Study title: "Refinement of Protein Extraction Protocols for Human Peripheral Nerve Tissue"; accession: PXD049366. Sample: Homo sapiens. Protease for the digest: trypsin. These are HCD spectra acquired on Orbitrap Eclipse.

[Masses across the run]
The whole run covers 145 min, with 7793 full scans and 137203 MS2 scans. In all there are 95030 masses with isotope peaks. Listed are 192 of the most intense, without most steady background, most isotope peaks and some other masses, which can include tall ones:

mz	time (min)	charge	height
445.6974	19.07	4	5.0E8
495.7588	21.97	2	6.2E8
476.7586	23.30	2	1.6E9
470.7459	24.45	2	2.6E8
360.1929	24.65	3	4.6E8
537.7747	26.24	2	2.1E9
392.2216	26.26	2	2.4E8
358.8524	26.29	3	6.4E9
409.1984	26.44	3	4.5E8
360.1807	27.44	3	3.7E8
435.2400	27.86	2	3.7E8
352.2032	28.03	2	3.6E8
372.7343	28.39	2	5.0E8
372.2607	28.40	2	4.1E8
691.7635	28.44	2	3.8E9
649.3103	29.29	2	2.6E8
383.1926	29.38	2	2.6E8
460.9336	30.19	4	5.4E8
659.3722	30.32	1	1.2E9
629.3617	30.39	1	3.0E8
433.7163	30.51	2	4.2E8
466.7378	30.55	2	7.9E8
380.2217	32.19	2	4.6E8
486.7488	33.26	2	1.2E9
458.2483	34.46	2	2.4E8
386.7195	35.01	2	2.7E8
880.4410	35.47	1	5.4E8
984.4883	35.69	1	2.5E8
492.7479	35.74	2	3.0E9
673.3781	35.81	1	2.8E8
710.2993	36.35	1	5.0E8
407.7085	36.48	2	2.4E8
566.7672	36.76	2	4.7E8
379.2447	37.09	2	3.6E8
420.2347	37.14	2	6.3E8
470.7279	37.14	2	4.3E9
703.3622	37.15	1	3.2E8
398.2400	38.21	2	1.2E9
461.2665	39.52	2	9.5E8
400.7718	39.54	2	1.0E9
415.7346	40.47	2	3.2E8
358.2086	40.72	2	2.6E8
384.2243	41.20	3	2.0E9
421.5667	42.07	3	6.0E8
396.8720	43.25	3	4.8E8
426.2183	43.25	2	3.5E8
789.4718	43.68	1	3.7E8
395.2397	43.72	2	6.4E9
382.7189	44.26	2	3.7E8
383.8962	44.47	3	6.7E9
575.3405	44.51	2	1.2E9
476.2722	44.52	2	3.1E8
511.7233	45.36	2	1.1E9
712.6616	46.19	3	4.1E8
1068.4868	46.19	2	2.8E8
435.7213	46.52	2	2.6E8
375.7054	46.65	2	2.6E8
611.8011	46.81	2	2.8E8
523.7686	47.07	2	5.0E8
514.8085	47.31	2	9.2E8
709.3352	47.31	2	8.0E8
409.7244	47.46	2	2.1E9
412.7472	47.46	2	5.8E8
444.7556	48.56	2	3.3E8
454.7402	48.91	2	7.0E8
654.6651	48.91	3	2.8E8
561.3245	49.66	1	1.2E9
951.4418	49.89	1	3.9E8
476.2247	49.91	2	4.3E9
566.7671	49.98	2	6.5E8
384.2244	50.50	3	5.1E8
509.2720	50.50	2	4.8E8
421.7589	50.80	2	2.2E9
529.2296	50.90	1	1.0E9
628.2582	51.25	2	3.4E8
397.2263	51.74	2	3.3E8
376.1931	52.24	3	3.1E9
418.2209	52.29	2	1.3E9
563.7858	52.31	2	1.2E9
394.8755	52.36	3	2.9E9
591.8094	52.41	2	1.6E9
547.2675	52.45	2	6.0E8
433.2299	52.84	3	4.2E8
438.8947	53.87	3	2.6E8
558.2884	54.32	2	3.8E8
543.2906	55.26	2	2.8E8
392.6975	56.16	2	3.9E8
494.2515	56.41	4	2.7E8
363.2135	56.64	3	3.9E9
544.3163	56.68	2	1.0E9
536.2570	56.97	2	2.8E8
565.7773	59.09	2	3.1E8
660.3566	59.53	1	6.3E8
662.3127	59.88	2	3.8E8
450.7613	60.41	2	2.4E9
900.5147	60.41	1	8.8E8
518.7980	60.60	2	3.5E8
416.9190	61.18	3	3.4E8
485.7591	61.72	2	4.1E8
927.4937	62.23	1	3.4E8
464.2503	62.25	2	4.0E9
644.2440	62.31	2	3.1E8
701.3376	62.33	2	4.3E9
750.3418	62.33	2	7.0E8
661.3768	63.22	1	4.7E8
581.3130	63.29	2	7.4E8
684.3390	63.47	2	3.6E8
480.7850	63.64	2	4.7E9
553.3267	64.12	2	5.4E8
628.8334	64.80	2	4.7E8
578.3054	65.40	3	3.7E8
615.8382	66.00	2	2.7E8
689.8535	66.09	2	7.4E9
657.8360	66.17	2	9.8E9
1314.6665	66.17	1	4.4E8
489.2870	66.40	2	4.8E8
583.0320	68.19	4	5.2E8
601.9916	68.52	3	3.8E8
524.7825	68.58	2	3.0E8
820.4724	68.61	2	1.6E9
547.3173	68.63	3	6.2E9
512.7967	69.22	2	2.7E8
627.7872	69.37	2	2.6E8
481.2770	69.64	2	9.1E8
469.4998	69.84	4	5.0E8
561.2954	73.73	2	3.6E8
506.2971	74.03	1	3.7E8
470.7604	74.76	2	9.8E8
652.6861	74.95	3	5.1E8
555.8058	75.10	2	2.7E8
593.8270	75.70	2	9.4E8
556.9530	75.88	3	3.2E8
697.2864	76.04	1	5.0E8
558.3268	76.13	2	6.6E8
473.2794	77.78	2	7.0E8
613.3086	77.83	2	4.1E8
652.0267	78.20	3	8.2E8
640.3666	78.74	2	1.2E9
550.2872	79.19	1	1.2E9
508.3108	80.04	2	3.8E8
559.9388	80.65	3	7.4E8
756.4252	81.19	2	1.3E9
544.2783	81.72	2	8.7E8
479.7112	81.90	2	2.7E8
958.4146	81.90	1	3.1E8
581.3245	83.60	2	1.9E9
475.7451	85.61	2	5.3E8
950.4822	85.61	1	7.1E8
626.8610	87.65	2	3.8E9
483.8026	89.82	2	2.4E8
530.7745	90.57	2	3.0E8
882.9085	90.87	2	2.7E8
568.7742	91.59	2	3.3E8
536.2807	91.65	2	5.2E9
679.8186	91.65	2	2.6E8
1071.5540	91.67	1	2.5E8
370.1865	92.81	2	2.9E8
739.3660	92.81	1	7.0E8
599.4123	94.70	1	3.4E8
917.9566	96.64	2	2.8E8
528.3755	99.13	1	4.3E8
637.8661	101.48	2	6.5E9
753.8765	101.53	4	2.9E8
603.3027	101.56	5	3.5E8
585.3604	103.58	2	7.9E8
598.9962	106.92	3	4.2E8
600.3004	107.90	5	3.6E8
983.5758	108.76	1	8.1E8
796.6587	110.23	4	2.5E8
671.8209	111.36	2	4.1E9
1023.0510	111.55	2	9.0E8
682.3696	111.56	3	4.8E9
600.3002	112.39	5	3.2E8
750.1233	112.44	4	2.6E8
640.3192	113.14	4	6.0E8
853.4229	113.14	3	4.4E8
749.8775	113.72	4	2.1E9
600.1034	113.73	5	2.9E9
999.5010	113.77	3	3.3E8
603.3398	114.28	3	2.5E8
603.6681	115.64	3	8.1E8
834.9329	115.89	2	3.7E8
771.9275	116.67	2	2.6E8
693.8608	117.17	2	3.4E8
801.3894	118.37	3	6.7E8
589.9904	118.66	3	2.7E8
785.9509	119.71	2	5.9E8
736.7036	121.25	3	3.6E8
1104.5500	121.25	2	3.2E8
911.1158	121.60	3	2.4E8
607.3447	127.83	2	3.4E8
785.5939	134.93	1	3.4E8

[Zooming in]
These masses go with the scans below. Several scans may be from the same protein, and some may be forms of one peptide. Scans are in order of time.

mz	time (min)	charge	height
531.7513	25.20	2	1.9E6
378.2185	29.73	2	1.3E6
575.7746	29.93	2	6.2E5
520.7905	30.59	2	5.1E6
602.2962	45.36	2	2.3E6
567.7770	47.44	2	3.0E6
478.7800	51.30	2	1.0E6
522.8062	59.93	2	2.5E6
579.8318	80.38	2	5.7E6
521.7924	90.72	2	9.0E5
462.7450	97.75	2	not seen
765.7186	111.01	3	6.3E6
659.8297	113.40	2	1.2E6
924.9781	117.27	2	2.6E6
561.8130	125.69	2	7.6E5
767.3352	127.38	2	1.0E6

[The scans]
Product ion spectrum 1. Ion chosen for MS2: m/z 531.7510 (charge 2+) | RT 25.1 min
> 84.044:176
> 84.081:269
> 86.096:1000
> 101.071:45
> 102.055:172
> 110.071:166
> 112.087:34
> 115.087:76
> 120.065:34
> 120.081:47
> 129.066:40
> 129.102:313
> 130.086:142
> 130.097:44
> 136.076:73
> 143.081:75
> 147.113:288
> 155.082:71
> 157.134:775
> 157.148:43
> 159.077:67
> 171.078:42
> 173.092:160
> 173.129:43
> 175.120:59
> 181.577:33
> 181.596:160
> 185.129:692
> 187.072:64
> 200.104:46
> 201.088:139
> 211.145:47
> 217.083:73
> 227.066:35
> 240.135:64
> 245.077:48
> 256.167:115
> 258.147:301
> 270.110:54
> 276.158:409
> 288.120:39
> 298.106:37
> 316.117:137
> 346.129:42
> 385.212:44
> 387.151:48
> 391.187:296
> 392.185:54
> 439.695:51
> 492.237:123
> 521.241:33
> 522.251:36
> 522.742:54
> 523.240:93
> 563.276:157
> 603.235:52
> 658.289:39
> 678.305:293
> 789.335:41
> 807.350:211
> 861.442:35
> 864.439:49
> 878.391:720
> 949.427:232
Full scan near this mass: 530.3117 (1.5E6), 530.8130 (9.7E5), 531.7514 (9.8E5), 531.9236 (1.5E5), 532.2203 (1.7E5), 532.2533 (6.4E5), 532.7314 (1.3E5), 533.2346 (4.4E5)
First choice: LAAEDATN(deam)EK - 0.99
Source protein: Neurofilament light polypeptide (NEFL, P07196)
Interpreted peaks:
mz,ion
86.10,imm L/I
157.13,a2
878.39,y8
185.13,b2
276.16,y2
129.10,y1-H2O
258.15,y2-H2O
391.19,y3
678.31,y6
147.11,y1
84.08,imm K-NH3
949.43,y9
807.35,y7
84.04,imm E-H2O
102.06,imm E
173.09,int(AT)
563.28,y5
130.09,y1-NH3
201.09,int(AE)
316.12,int(AED)
492.24,y4
256.17,b3
523.24,parent-NH3^2
115.09,int(AA-CO)
143.08,int(AA)
217.08,int(TN(deam))
155.08,int(AT-H2O)
159.08,int(DA-CO)
187.07,int(DA)
270.11,int(DAT-H2O)
522.74,parent-H2O^2
439.70,y8^2
385.21,b4
346.13,int(TN(deam)E)
789.34,y7-H2O
288.12,int(DAT)
298.11,int(AED-H2O)

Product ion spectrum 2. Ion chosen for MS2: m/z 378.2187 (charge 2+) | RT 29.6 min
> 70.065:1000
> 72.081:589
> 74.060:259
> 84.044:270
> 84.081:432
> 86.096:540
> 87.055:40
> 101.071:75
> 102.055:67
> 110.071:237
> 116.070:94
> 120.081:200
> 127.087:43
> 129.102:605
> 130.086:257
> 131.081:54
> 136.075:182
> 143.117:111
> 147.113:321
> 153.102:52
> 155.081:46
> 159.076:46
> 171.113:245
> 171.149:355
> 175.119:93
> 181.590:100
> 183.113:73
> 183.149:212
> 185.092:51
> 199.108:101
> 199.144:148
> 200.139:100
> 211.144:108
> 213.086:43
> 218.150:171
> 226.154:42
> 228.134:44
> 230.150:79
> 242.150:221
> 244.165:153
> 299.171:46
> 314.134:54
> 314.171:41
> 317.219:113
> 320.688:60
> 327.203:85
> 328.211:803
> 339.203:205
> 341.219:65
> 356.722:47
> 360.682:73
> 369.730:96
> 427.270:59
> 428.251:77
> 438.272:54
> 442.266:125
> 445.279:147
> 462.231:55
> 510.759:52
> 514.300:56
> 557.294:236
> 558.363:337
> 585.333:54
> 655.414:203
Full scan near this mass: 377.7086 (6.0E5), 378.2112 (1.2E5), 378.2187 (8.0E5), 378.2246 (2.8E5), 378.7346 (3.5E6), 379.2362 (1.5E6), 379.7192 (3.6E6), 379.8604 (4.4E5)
First choice: VVDPTKP - 0.85
Source protein: Kallistatin (SERPINA4, P29622)
Interpreted peaks:
mz,ion
70.07,imm P
72.08,imm V
84.08,imm K-NH3
171.15,a2
74.06,imm T
557.29,y5
244.17,y2
199.14,b2
442.27,y4
116.07,y1
327.20,y3-H2O
320.69,b6^2
314.13,int(DPT)
226.15,y2-H2O
314.17,b3

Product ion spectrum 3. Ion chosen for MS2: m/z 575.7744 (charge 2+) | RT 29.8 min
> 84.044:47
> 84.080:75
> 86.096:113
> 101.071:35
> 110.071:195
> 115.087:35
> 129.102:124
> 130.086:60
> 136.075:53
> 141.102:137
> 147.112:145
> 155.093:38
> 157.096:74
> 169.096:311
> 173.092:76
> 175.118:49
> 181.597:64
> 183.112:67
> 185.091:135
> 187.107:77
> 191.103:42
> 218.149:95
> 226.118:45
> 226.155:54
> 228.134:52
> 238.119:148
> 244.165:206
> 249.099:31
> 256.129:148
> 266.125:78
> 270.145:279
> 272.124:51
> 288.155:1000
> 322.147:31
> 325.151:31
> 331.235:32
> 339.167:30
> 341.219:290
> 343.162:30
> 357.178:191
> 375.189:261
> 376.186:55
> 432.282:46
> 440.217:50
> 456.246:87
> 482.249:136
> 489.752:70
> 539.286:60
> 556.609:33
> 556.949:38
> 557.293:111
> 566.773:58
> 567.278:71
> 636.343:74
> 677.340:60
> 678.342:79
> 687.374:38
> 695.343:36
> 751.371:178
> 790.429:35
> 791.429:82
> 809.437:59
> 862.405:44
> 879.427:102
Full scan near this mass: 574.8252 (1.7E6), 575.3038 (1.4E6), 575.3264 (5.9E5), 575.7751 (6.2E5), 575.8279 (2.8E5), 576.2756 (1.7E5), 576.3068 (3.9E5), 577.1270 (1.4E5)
First choice: GDVQDGM(ox)TIAK - 0.99
Source protein: Aldehyde dehydrogenase, mitochondrial (ALDH2, P05091)
Interpreted peaks:
mz,ion
751.37,y7
147.11,y1
129.10,y1-H2O
86.10,imm L/I
879.43,y8
218.15,y2
84.08,imm K-NH3
636.34,y6
567.28,parent-H2O^2 iso1
489.75,y9^2
130.09,y1-NH3
566.77,parent-H2O^2
376.19,y7^2
272.12,b3
440.22,y8^2
84.04,imm Q-NH3
432.28,y4
862.41,y8-NH3
687.37,y7-CH4SO
101.07,imm Q
331.24,y3

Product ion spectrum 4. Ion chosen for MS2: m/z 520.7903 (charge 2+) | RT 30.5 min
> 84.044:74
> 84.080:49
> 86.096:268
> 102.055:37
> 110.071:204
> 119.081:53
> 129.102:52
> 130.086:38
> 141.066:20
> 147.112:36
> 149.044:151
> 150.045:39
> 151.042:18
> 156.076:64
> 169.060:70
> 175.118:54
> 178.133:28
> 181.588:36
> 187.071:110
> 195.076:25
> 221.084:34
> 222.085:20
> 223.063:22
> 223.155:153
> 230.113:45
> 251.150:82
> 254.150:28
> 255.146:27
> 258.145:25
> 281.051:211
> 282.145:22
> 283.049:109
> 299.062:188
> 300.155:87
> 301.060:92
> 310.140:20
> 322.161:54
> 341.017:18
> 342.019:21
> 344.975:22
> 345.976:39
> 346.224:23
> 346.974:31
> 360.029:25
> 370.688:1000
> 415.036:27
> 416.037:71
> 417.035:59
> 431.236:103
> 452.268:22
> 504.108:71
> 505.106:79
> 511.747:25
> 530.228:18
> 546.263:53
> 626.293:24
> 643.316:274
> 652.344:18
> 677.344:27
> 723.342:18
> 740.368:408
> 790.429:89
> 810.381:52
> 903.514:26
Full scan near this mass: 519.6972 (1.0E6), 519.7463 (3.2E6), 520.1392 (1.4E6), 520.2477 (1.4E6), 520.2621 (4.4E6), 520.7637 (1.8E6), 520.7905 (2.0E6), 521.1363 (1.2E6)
First choice: HIISSNLEK - 0.80
Source protein: Proteasome activator complex subunit 2 (PSME2, Q9UL46), if the peptide is right
Interpreted peaks:
mz,ion
86.10,imm L/I
110.07,imm H
223.16,a2
790.43,y7
251.15,b2
84.04,imm E-H2O
129.10,y1-H2O
84.08,imm K-NH3
130.09,y1-NH3
102.06,imm E
147.11,y1
677.34,y6
903.51,y8
258.15,y2-H2O
346.22,b3-H2O
652.34,b6

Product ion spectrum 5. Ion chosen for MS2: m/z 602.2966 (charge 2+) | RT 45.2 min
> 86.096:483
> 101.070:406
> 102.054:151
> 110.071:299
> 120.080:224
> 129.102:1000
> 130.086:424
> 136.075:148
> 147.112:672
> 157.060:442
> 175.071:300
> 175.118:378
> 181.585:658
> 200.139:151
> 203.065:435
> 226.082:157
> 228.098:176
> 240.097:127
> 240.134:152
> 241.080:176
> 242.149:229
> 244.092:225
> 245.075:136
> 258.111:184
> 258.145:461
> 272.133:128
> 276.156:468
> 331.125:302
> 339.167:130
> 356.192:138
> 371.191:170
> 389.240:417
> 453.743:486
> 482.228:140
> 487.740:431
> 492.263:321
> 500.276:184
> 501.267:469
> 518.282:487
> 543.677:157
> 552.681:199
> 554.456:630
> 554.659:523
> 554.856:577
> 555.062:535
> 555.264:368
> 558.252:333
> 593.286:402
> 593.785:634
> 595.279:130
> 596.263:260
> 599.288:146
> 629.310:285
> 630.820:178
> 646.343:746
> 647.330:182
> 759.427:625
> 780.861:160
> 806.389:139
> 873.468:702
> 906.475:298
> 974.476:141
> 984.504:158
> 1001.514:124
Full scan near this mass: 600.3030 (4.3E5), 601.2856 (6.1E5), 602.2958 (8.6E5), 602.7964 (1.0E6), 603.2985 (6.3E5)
First choice: SDQNLQELEK - 0.99
Source protein: Nicotinamide N-methyltransferase (NNMT, P40261)
Interpreted peaks:
mz,ion
129.10,y1-H2O
646.34,y5
873.47,y7
147.11,y1
593.79,parent-NH3^2
759.43,y6
518.28,y4
86.10,imm L/I
501.27,y8^2
276.16,y2
258.15,y2-H2O
203.07,b2
130.09,y1-NH3
389.24,y3
101.07,imm Q
593.29,parent-H2O^2
558.25,b5
492.26,y8-H2O^2
331.13,b3
175.07,a2
629.31,y5-NH3
242.15,int(LQ)
244.09,int(DQ)
500.28,y4-H2O
258.11,int(QE)
371.19,int(LQE)
984.50,y8-NH3
102.05,imm E
356.19,int(QNL)
240.10,int(QE-H2O)

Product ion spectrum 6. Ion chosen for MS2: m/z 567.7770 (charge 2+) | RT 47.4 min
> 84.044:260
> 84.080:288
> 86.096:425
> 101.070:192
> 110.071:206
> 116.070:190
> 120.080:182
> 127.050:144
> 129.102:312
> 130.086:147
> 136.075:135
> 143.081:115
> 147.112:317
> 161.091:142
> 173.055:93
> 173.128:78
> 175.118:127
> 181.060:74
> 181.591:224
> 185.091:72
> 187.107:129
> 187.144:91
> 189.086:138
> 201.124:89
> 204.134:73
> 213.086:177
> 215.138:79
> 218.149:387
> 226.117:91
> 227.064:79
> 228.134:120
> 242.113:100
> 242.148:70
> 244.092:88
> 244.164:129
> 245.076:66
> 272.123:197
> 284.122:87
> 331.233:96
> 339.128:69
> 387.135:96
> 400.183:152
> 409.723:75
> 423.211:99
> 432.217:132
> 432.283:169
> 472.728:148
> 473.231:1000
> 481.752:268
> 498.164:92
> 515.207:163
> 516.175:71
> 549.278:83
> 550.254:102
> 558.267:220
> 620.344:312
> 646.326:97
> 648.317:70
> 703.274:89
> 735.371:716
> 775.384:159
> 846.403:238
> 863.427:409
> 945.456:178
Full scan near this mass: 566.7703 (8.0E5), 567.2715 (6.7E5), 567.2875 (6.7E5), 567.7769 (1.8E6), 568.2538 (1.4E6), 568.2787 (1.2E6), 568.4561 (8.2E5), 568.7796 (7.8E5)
Relative to scan 3, the neutral mass is about 15.99 Da lighter. Shared peaks include that scan's b3, y1, y2, y3 and y4. Shifted by that mass, divided by the ion's charge: that scan's y6 to 620.34, y7 to 735.37, y8 to 863.43, y8^2 to 432.22, y9^2 to 481.75.
First choice: GDVQDGMTIAK - 0.99
Source protein: Aldehyde dehydrogenase, mitochondrial (ALDH2, P05091)
Interpreted peaks:
mz,ion
473.23,y9-NH3^2
735.37,y7
86.10,imm L/I
863.43,y8
218.15,y2
147.11,y1
129.10,y1-H2O
620.34,y6
84.08,imm K-NH3
481.75,y9^2
84.04,imm Q-NH3
846.40,y8-NH3
272.12,b3
101.07,imm Q
945.46,y9-NH3
432.28,y4
515.21,b5
400.18,b4
130.09,y1-NH3
432.22,y8^2
228.13,int(VQ)
423.21,y8-H2O^2
331.23,y3
173.06,b2
187.14,int(TI-CO)
201.12,y2-NH3
703.27,b7
244.09,int(QD)
215.14,int(TI)

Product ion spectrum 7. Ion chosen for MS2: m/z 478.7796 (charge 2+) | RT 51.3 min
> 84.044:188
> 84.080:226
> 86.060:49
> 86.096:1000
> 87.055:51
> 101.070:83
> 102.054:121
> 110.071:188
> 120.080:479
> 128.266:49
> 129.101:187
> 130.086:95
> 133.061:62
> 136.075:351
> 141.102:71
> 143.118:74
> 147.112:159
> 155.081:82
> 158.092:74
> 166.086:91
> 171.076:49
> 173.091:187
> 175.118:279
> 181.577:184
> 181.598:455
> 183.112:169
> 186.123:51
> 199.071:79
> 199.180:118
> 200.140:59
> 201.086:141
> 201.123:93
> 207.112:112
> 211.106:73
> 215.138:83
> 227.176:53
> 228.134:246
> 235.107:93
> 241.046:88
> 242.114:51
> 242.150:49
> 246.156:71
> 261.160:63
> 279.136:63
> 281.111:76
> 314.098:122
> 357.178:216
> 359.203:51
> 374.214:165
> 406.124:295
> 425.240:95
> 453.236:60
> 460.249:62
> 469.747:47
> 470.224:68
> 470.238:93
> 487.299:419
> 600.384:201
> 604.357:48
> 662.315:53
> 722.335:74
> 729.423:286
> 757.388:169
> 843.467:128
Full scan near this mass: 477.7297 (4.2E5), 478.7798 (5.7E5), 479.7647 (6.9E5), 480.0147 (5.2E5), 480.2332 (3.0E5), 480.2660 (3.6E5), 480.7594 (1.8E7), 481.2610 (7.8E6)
First choice: LNEILQAR - 0.99
Source protein: Eukaryotic translation initiation factor 3 subunit C-like protein (EIF3CL, B5ME19) (or a close relative)
Interpreted peaks:
mz,ion
86.10,imm L/I
487.30,y4
729.42,y6
175.12,y1
228.13,b2
357.18,b3
600.38,y5
84.04,imm E-H2O
374.21,y3
843.47,y7
102.05,imm E
101.07,imm Q
158.09,y1-NH3
211.11,b2-NH3
246.16,y2
453.24,b4-NH3
200.14,a2
87.06,imm N

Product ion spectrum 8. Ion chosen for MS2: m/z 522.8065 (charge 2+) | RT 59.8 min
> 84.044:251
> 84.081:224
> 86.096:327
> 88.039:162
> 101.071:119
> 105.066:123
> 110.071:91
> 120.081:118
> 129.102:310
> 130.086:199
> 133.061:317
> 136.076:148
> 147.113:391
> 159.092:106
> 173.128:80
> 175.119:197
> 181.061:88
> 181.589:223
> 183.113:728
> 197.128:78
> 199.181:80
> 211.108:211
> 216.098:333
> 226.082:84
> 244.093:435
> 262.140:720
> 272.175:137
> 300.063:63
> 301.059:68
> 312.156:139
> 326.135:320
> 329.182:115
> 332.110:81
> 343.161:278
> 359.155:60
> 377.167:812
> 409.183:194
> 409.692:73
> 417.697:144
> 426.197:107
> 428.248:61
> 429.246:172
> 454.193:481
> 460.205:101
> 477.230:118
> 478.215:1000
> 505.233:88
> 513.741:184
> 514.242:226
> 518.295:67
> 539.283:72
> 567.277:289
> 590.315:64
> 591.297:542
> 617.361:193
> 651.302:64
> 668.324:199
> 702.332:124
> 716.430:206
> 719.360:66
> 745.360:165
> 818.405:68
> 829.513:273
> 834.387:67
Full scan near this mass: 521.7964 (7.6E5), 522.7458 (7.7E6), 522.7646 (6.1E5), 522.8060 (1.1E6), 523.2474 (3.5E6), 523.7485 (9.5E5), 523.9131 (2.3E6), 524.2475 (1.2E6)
First choice: SQLVVETIR - 0.75
Source protein: Histone H1.10 (H1-10, Q92522), if the peptide is right
Interpreted peaks:
mz,ion
216.10,b2
86.10,imm L/I
829.51,y7
84.04,imm E-H2O
716.43,y6
175.12,y1
617.36,y5
312.16,b3-NH3
101.07,imm Q
329.18,b3
518.30,y4
428.25,b4

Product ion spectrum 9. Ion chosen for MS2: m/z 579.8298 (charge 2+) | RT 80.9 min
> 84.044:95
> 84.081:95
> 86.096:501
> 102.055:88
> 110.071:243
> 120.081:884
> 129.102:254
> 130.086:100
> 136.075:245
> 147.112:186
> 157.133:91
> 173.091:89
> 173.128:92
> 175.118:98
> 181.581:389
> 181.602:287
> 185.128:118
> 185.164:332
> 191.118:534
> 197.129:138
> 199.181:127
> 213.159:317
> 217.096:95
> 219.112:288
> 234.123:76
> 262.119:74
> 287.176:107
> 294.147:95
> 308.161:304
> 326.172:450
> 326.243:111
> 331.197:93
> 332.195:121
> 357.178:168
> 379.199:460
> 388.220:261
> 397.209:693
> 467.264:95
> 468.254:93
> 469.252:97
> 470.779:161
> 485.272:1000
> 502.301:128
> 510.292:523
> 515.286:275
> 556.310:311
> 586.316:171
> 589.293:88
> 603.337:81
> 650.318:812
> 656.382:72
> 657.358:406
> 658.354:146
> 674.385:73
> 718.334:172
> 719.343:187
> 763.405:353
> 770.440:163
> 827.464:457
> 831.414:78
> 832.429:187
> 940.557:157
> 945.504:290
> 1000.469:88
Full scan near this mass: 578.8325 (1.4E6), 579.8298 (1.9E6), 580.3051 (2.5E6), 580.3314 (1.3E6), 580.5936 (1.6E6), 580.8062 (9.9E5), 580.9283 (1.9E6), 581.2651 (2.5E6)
First choice: AFLGLTAPPGSK - 0.99
Source protein: Adapter SH3BGRL (SH3BGRL, O75368)
Interpreted peaks:
mz,ion
485.27,y5
120.08,imm F
191.12,a2
86.10,imm L/I
827.46,y9
657.36,y7
556.31,y6
219.11,b2
388.22,y4
129.10,y1-H2O
147.11,y1
770.44,y8
470.78,y10^2
940.56,y10
502.30,b5
332.20,b3
130.09,y1-NH3
467.26,y5-H2O
84.08,imm K-NH3
674.39,b7
656.38,b7-H2O

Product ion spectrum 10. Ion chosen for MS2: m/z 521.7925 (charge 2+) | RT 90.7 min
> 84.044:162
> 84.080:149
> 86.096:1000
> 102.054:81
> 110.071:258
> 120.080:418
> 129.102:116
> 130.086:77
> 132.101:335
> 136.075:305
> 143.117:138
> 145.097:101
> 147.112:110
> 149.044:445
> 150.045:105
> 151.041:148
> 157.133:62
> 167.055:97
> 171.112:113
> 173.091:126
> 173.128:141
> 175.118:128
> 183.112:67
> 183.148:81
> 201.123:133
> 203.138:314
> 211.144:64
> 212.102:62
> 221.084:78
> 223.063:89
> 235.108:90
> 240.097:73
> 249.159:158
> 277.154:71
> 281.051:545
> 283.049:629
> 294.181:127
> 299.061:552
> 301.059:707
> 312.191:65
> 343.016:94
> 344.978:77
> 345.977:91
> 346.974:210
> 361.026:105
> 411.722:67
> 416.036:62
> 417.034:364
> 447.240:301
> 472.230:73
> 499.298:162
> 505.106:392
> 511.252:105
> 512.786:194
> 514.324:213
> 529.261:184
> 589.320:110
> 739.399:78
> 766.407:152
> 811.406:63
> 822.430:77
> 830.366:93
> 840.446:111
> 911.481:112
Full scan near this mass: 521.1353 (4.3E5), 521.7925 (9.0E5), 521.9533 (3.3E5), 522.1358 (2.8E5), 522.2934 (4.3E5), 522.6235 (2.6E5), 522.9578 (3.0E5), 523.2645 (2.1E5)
First choice: VAEQTPLTAL - 0.98
Source protein: Aldehyde dehydrogenase, mitochondrial (ALDH2, P05091)
Interpreted peaks:
mz,ion
86.10,imm L/I
132.10,y1
203.14,y2
514.32,y5
512.79,parent-H2O^2
529.26,b5
84.04,imm E-H2O
143.12,a2
294.18,int(TPL-H2O)
171.11,b2
911.48,b9
840.45,b8
511.25,b5-H2O
102.05,imm E
739.40,b7
822.43,b8-H2O
312.19,int(TPL)

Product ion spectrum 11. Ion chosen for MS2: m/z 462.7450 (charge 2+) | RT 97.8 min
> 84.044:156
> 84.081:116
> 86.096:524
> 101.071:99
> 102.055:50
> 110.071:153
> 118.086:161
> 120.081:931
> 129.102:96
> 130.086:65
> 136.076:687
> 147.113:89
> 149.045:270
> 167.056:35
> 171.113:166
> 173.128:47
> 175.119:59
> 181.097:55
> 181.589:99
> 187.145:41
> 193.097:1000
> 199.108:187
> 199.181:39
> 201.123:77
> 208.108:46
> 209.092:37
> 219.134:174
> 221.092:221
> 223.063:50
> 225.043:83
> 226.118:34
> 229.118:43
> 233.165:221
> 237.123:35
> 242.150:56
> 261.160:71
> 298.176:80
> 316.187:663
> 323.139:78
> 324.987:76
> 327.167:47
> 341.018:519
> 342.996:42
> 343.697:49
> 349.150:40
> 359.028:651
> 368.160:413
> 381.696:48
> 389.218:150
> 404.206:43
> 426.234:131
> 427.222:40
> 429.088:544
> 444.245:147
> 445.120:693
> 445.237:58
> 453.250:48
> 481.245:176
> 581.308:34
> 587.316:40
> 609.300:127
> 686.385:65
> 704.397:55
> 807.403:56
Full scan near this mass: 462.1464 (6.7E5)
First choice: GYFIQPTV - 0.99
Source protein: Aldehyde dehydrogenase, mitochondrial (ALDH2, P05091)
Interpreted peaks:
mz,ion
193.10,a2
120.08,imm F
136.08,imm Y
316.19,y3
86.10,imm L/I
368.16,b3
221.09,b2
233.17,int(FI-CO)
199.11,int(PT)
481.25,b4
219.13,y2
171.11,int(PT-CO)
118.09,y1
84.04,imm Q-NH3
389.22,int(FIQ)
444.25,y4
426.23,y4-H2O
609.30,b5
101.07,imm Q
298.18,y3-H2O
201.12,y2-H2O
261.16,int(FI)
686.39,y6-H2O
242.15,int(IQ)
807.40,b7
704.40,y6
181.10,int(PT-H2O)
453.25,a4
327.17,int(QPT)
427.22,y4-NH3
226.12,int(QP)
581.31,a5

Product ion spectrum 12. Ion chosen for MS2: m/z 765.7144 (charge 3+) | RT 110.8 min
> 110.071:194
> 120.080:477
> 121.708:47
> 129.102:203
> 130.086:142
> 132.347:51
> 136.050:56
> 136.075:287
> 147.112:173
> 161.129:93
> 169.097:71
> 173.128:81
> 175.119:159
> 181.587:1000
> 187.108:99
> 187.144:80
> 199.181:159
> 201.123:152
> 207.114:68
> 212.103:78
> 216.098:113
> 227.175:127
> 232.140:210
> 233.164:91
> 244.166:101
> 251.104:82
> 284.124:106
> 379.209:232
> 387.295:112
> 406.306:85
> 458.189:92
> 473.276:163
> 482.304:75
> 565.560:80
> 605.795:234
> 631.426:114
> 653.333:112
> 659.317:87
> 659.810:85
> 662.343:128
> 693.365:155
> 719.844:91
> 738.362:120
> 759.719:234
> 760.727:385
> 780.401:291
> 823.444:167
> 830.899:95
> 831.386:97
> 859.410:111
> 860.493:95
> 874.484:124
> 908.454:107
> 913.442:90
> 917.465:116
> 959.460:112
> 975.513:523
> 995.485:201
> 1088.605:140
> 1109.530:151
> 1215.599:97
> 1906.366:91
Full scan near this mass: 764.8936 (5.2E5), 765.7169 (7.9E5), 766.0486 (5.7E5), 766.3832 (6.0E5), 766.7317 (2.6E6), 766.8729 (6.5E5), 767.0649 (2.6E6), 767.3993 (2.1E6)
First choice: LSFTSVGSITSGYSQSSQVFGR - 0.90
Source protein: Neurofilament light polypeptide (NEFL, P07196)
Interpreted peaks:
mz,ion
975.51,b10-H2O
120.08,imm F
780.40,y7
136.08,imm Y
379.21,y3
232.14,y2
995.49,y9
175.12,y1
693.37,y6
201.12,b2
908.45,y8
830.90,y16^2
173.13,a2

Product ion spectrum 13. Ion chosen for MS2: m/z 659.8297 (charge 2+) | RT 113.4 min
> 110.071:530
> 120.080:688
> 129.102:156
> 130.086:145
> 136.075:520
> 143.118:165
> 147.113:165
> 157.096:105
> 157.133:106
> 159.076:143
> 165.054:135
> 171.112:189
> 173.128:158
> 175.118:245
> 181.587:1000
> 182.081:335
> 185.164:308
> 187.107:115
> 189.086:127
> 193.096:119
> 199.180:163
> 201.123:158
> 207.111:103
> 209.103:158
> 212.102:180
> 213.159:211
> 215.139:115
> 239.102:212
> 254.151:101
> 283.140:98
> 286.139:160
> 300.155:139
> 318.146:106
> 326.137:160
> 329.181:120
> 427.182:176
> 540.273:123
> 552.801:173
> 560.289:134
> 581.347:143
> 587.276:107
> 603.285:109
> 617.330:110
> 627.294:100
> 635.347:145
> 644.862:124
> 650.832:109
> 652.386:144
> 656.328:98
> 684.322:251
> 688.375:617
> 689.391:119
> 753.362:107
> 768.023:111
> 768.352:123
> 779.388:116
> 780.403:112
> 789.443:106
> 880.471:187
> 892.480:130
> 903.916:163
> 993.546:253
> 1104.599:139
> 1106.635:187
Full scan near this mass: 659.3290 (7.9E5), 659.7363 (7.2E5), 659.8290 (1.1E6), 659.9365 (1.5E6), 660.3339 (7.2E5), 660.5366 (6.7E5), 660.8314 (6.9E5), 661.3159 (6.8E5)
First choice: LSFTSVGSITSGY - 0.99
Source protein: Neurofilament light polypeptide (NEFL, P07196)
Interpreted peaks:
mz,ion
120.08,imm F
136.08,imm Y
182.08,y1
684.32,y7
239.10,y2
427.18,y4
326.14,y3
173.13,a2
201.12,b2
635.35,b6
892.48,b9
540.27,y5
779.39,b8
617.33,b6-H2O
650.83,parent-H2O^2
627.29,y6

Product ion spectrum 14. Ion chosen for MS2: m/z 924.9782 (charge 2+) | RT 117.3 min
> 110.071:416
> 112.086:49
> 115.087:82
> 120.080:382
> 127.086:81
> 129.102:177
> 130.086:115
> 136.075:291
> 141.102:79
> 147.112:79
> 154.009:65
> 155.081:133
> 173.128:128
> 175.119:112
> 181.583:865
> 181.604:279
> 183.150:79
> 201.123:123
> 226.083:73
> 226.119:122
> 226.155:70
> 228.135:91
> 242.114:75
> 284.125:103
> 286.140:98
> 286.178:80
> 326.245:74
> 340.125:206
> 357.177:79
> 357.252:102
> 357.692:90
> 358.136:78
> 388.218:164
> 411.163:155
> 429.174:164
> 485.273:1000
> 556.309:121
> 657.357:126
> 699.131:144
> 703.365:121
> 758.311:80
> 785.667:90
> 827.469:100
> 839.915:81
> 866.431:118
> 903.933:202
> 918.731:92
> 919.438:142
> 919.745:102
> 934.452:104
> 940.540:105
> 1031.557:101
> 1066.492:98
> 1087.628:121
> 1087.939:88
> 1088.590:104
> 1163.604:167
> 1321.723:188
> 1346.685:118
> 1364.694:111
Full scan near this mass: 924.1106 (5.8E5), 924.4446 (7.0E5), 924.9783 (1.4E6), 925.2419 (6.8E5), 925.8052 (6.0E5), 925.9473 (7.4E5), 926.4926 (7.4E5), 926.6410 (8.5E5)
Relative to scan 9, the neutral mass is about 690.30 Da heavier. Shared peaks include scan 9's y1, y4, y5, y6, y7, y9 and y10. Moved by the same mass: that scan's b7 to 1364.69 (b13 here).
First choice: ENNAVYAFLGLTAPPGSK - 0.99
Source protein: Adapter SH3BGRL (SH3BGRL, O75368)
Interpreted peaks:
mz,ion
485.27,y5
120.08,imm F
136.08,imm Y
340.13,b3-H2O
1321.72,y13
129.10,y1-H2O
388.22,y4
429.17,b4
411.16,b4-H2O
155.08,int(PG)
657.36,y7
556.31,y6
1087.63,y11
1346.69,b13-H2O
130.09,y1-NH3
1364.69,b13
940.54,y10
827.47,y9
127.09,int(PG-CO)
286.18,int(LTA)
147.11,y1
358.14,b3
242.11,int(PGS)
226.08,b2-H2O

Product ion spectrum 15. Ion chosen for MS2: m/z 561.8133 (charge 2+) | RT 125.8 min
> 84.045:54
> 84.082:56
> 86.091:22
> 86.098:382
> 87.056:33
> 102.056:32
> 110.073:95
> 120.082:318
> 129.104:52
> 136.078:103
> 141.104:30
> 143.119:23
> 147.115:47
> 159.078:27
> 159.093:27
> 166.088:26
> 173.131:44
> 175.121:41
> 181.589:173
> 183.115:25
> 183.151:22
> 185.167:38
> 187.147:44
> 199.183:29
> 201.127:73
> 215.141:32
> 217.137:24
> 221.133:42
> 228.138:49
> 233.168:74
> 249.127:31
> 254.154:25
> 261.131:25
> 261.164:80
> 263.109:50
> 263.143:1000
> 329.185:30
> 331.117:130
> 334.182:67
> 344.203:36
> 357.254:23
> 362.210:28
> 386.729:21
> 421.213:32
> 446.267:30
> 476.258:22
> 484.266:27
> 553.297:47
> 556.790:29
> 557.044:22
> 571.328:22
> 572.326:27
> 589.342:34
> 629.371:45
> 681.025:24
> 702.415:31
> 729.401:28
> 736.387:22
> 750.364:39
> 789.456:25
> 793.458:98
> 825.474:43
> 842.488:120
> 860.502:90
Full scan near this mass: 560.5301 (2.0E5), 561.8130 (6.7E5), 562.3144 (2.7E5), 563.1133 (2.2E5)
First choice: IFTLNLSAPF - 0.99
Source protein: Adenosine kinase (ADK, P55263)
Interpreted peaks:
mz,ion
263.14,y2
86.10,imm L/I
120.08,imm F
842.49,b8-H2O
860.50,b8
261.16,b2
233.17,a2
201.13,int(LS)
334.18,y3
228.14,int(LN)
553.30,parent-NH3^2
173.13,int(LS-CO)
187.15,int(TL-CO)
221.13,int(FT-CO)
344.20,b3-H2O
589.34,b5
87.06,imm N
421.21,y4
215.14,int(TL)
702.42,b6
249.13,int(FT)
329.19,int(TLN)
362.21,b3
159.08,int(SA)
166.09,y1
789.46,b7
183.12,int(LS-H2O)
476.26,int(FTLN)
571.33,b5-H2O

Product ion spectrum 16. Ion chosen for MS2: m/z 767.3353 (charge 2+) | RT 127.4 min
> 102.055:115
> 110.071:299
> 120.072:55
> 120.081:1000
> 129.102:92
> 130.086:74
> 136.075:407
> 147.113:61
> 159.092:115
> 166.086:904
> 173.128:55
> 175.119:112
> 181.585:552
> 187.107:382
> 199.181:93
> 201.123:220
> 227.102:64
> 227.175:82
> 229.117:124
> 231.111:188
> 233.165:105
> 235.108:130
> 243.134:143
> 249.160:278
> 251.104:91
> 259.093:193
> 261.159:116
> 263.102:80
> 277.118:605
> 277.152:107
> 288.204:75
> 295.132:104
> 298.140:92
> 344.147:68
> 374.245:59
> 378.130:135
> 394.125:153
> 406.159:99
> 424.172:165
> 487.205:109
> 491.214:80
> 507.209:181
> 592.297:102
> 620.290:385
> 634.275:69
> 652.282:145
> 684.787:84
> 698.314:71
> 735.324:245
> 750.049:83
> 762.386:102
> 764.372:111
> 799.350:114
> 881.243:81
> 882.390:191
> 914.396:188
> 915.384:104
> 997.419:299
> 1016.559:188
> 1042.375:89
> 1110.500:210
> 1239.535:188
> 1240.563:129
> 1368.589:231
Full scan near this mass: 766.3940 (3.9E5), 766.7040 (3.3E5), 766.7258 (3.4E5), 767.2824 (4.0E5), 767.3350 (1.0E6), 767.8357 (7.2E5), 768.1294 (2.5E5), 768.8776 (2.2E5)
First choice: LYDDIDFDIEEF - 0.99
Source protein: Cytosolic non-specific dipeptidase (CNDP2, Q96KP4)
Interpreted peaks:
mz,ion
120.08,imm F
166.09,y1
277.12,y2-H2O
136.08,imm Y
620.29,b5
997.42,b8
249.16,a2
735.32,b6
1368.59,b11
201.12,int(DI-CO)
1110.50,b9
259.09,int(EE)
882.39,b7
914.40,y7
1239.54,b10
507.21,b4
424.17,y3
394.13,int(YDD)
652.28,y5
243.13,int(IE)
378.13,int(DFD)
235.11,int(DF-CO)
229.12,int(DI)
102.06,imm E
799.35,y6
487.21,int(DIEE)
277.15,b2
295.13,y2
592.30,a5
406.16,y3-H2O
263.10,int(DF)
491.21,int(DIDF)
634.28,y5-H2O
344.15,int(DDI)

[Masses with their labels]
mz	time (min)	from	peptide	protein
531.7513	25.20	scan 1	LAAEDATN(deam)EK	NEFL
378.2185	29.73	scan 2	VVDPTKP	SERPINA4
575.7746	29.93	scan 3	GDVQDGM(ox)TIAK	ALDH2
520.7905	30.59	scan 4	HIISSNLEK (uncertain)	PSME2, if the peptide is right
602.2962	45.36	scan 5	SDQNLQELEK	NNMT
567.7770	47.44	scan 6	GDVQDGMTIAK	ALDH2
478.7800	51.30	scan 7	LNEILQAR	EIF3CL (or a close relative)
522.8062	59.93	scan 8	SQLVVETIR (uncertain)	H1-10, if the peptide is right
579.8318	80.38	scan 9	AFLGLTAPPGSK	SH3BGRL
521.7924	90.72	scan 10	VAEQTPLTAL	ALDH2
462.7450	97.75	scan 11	GYFIQPTV	ALDH2
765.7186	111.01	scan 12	LSFTSVGSITSGYSQSSQVFGR	NEFL
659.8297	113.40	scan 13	LSFTSVGSITSGY	NEFL
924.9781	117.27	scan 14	ENNAVYAFLGLTAPPGSK	SH3BGRL
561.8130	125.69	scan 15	IFTLNLSAPF	ADK
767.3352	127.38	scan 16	LYDDIDFDIEEF	CNDP2

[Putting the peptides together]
- Scans 1, 12 and 13: 3 peptides of Neurofilament light polypeptide (NEFL, P07196). These scans cover residues 148-157 and 400-421 of its 543 residues.
- Scans 3, 6, 10 and 11: 3 peptides of Aldehyde dehydrogenase, mitochondrial (ALDH2, P05091). These scans cover residues 210-219, 395-402 and 404-414 of its 517 residues.
- Scans 9 and 14: 2 peptides of Adapter SH3BGRL (SH3BGRL, O75368). These scans cover residues 87-104 of its 114 residues.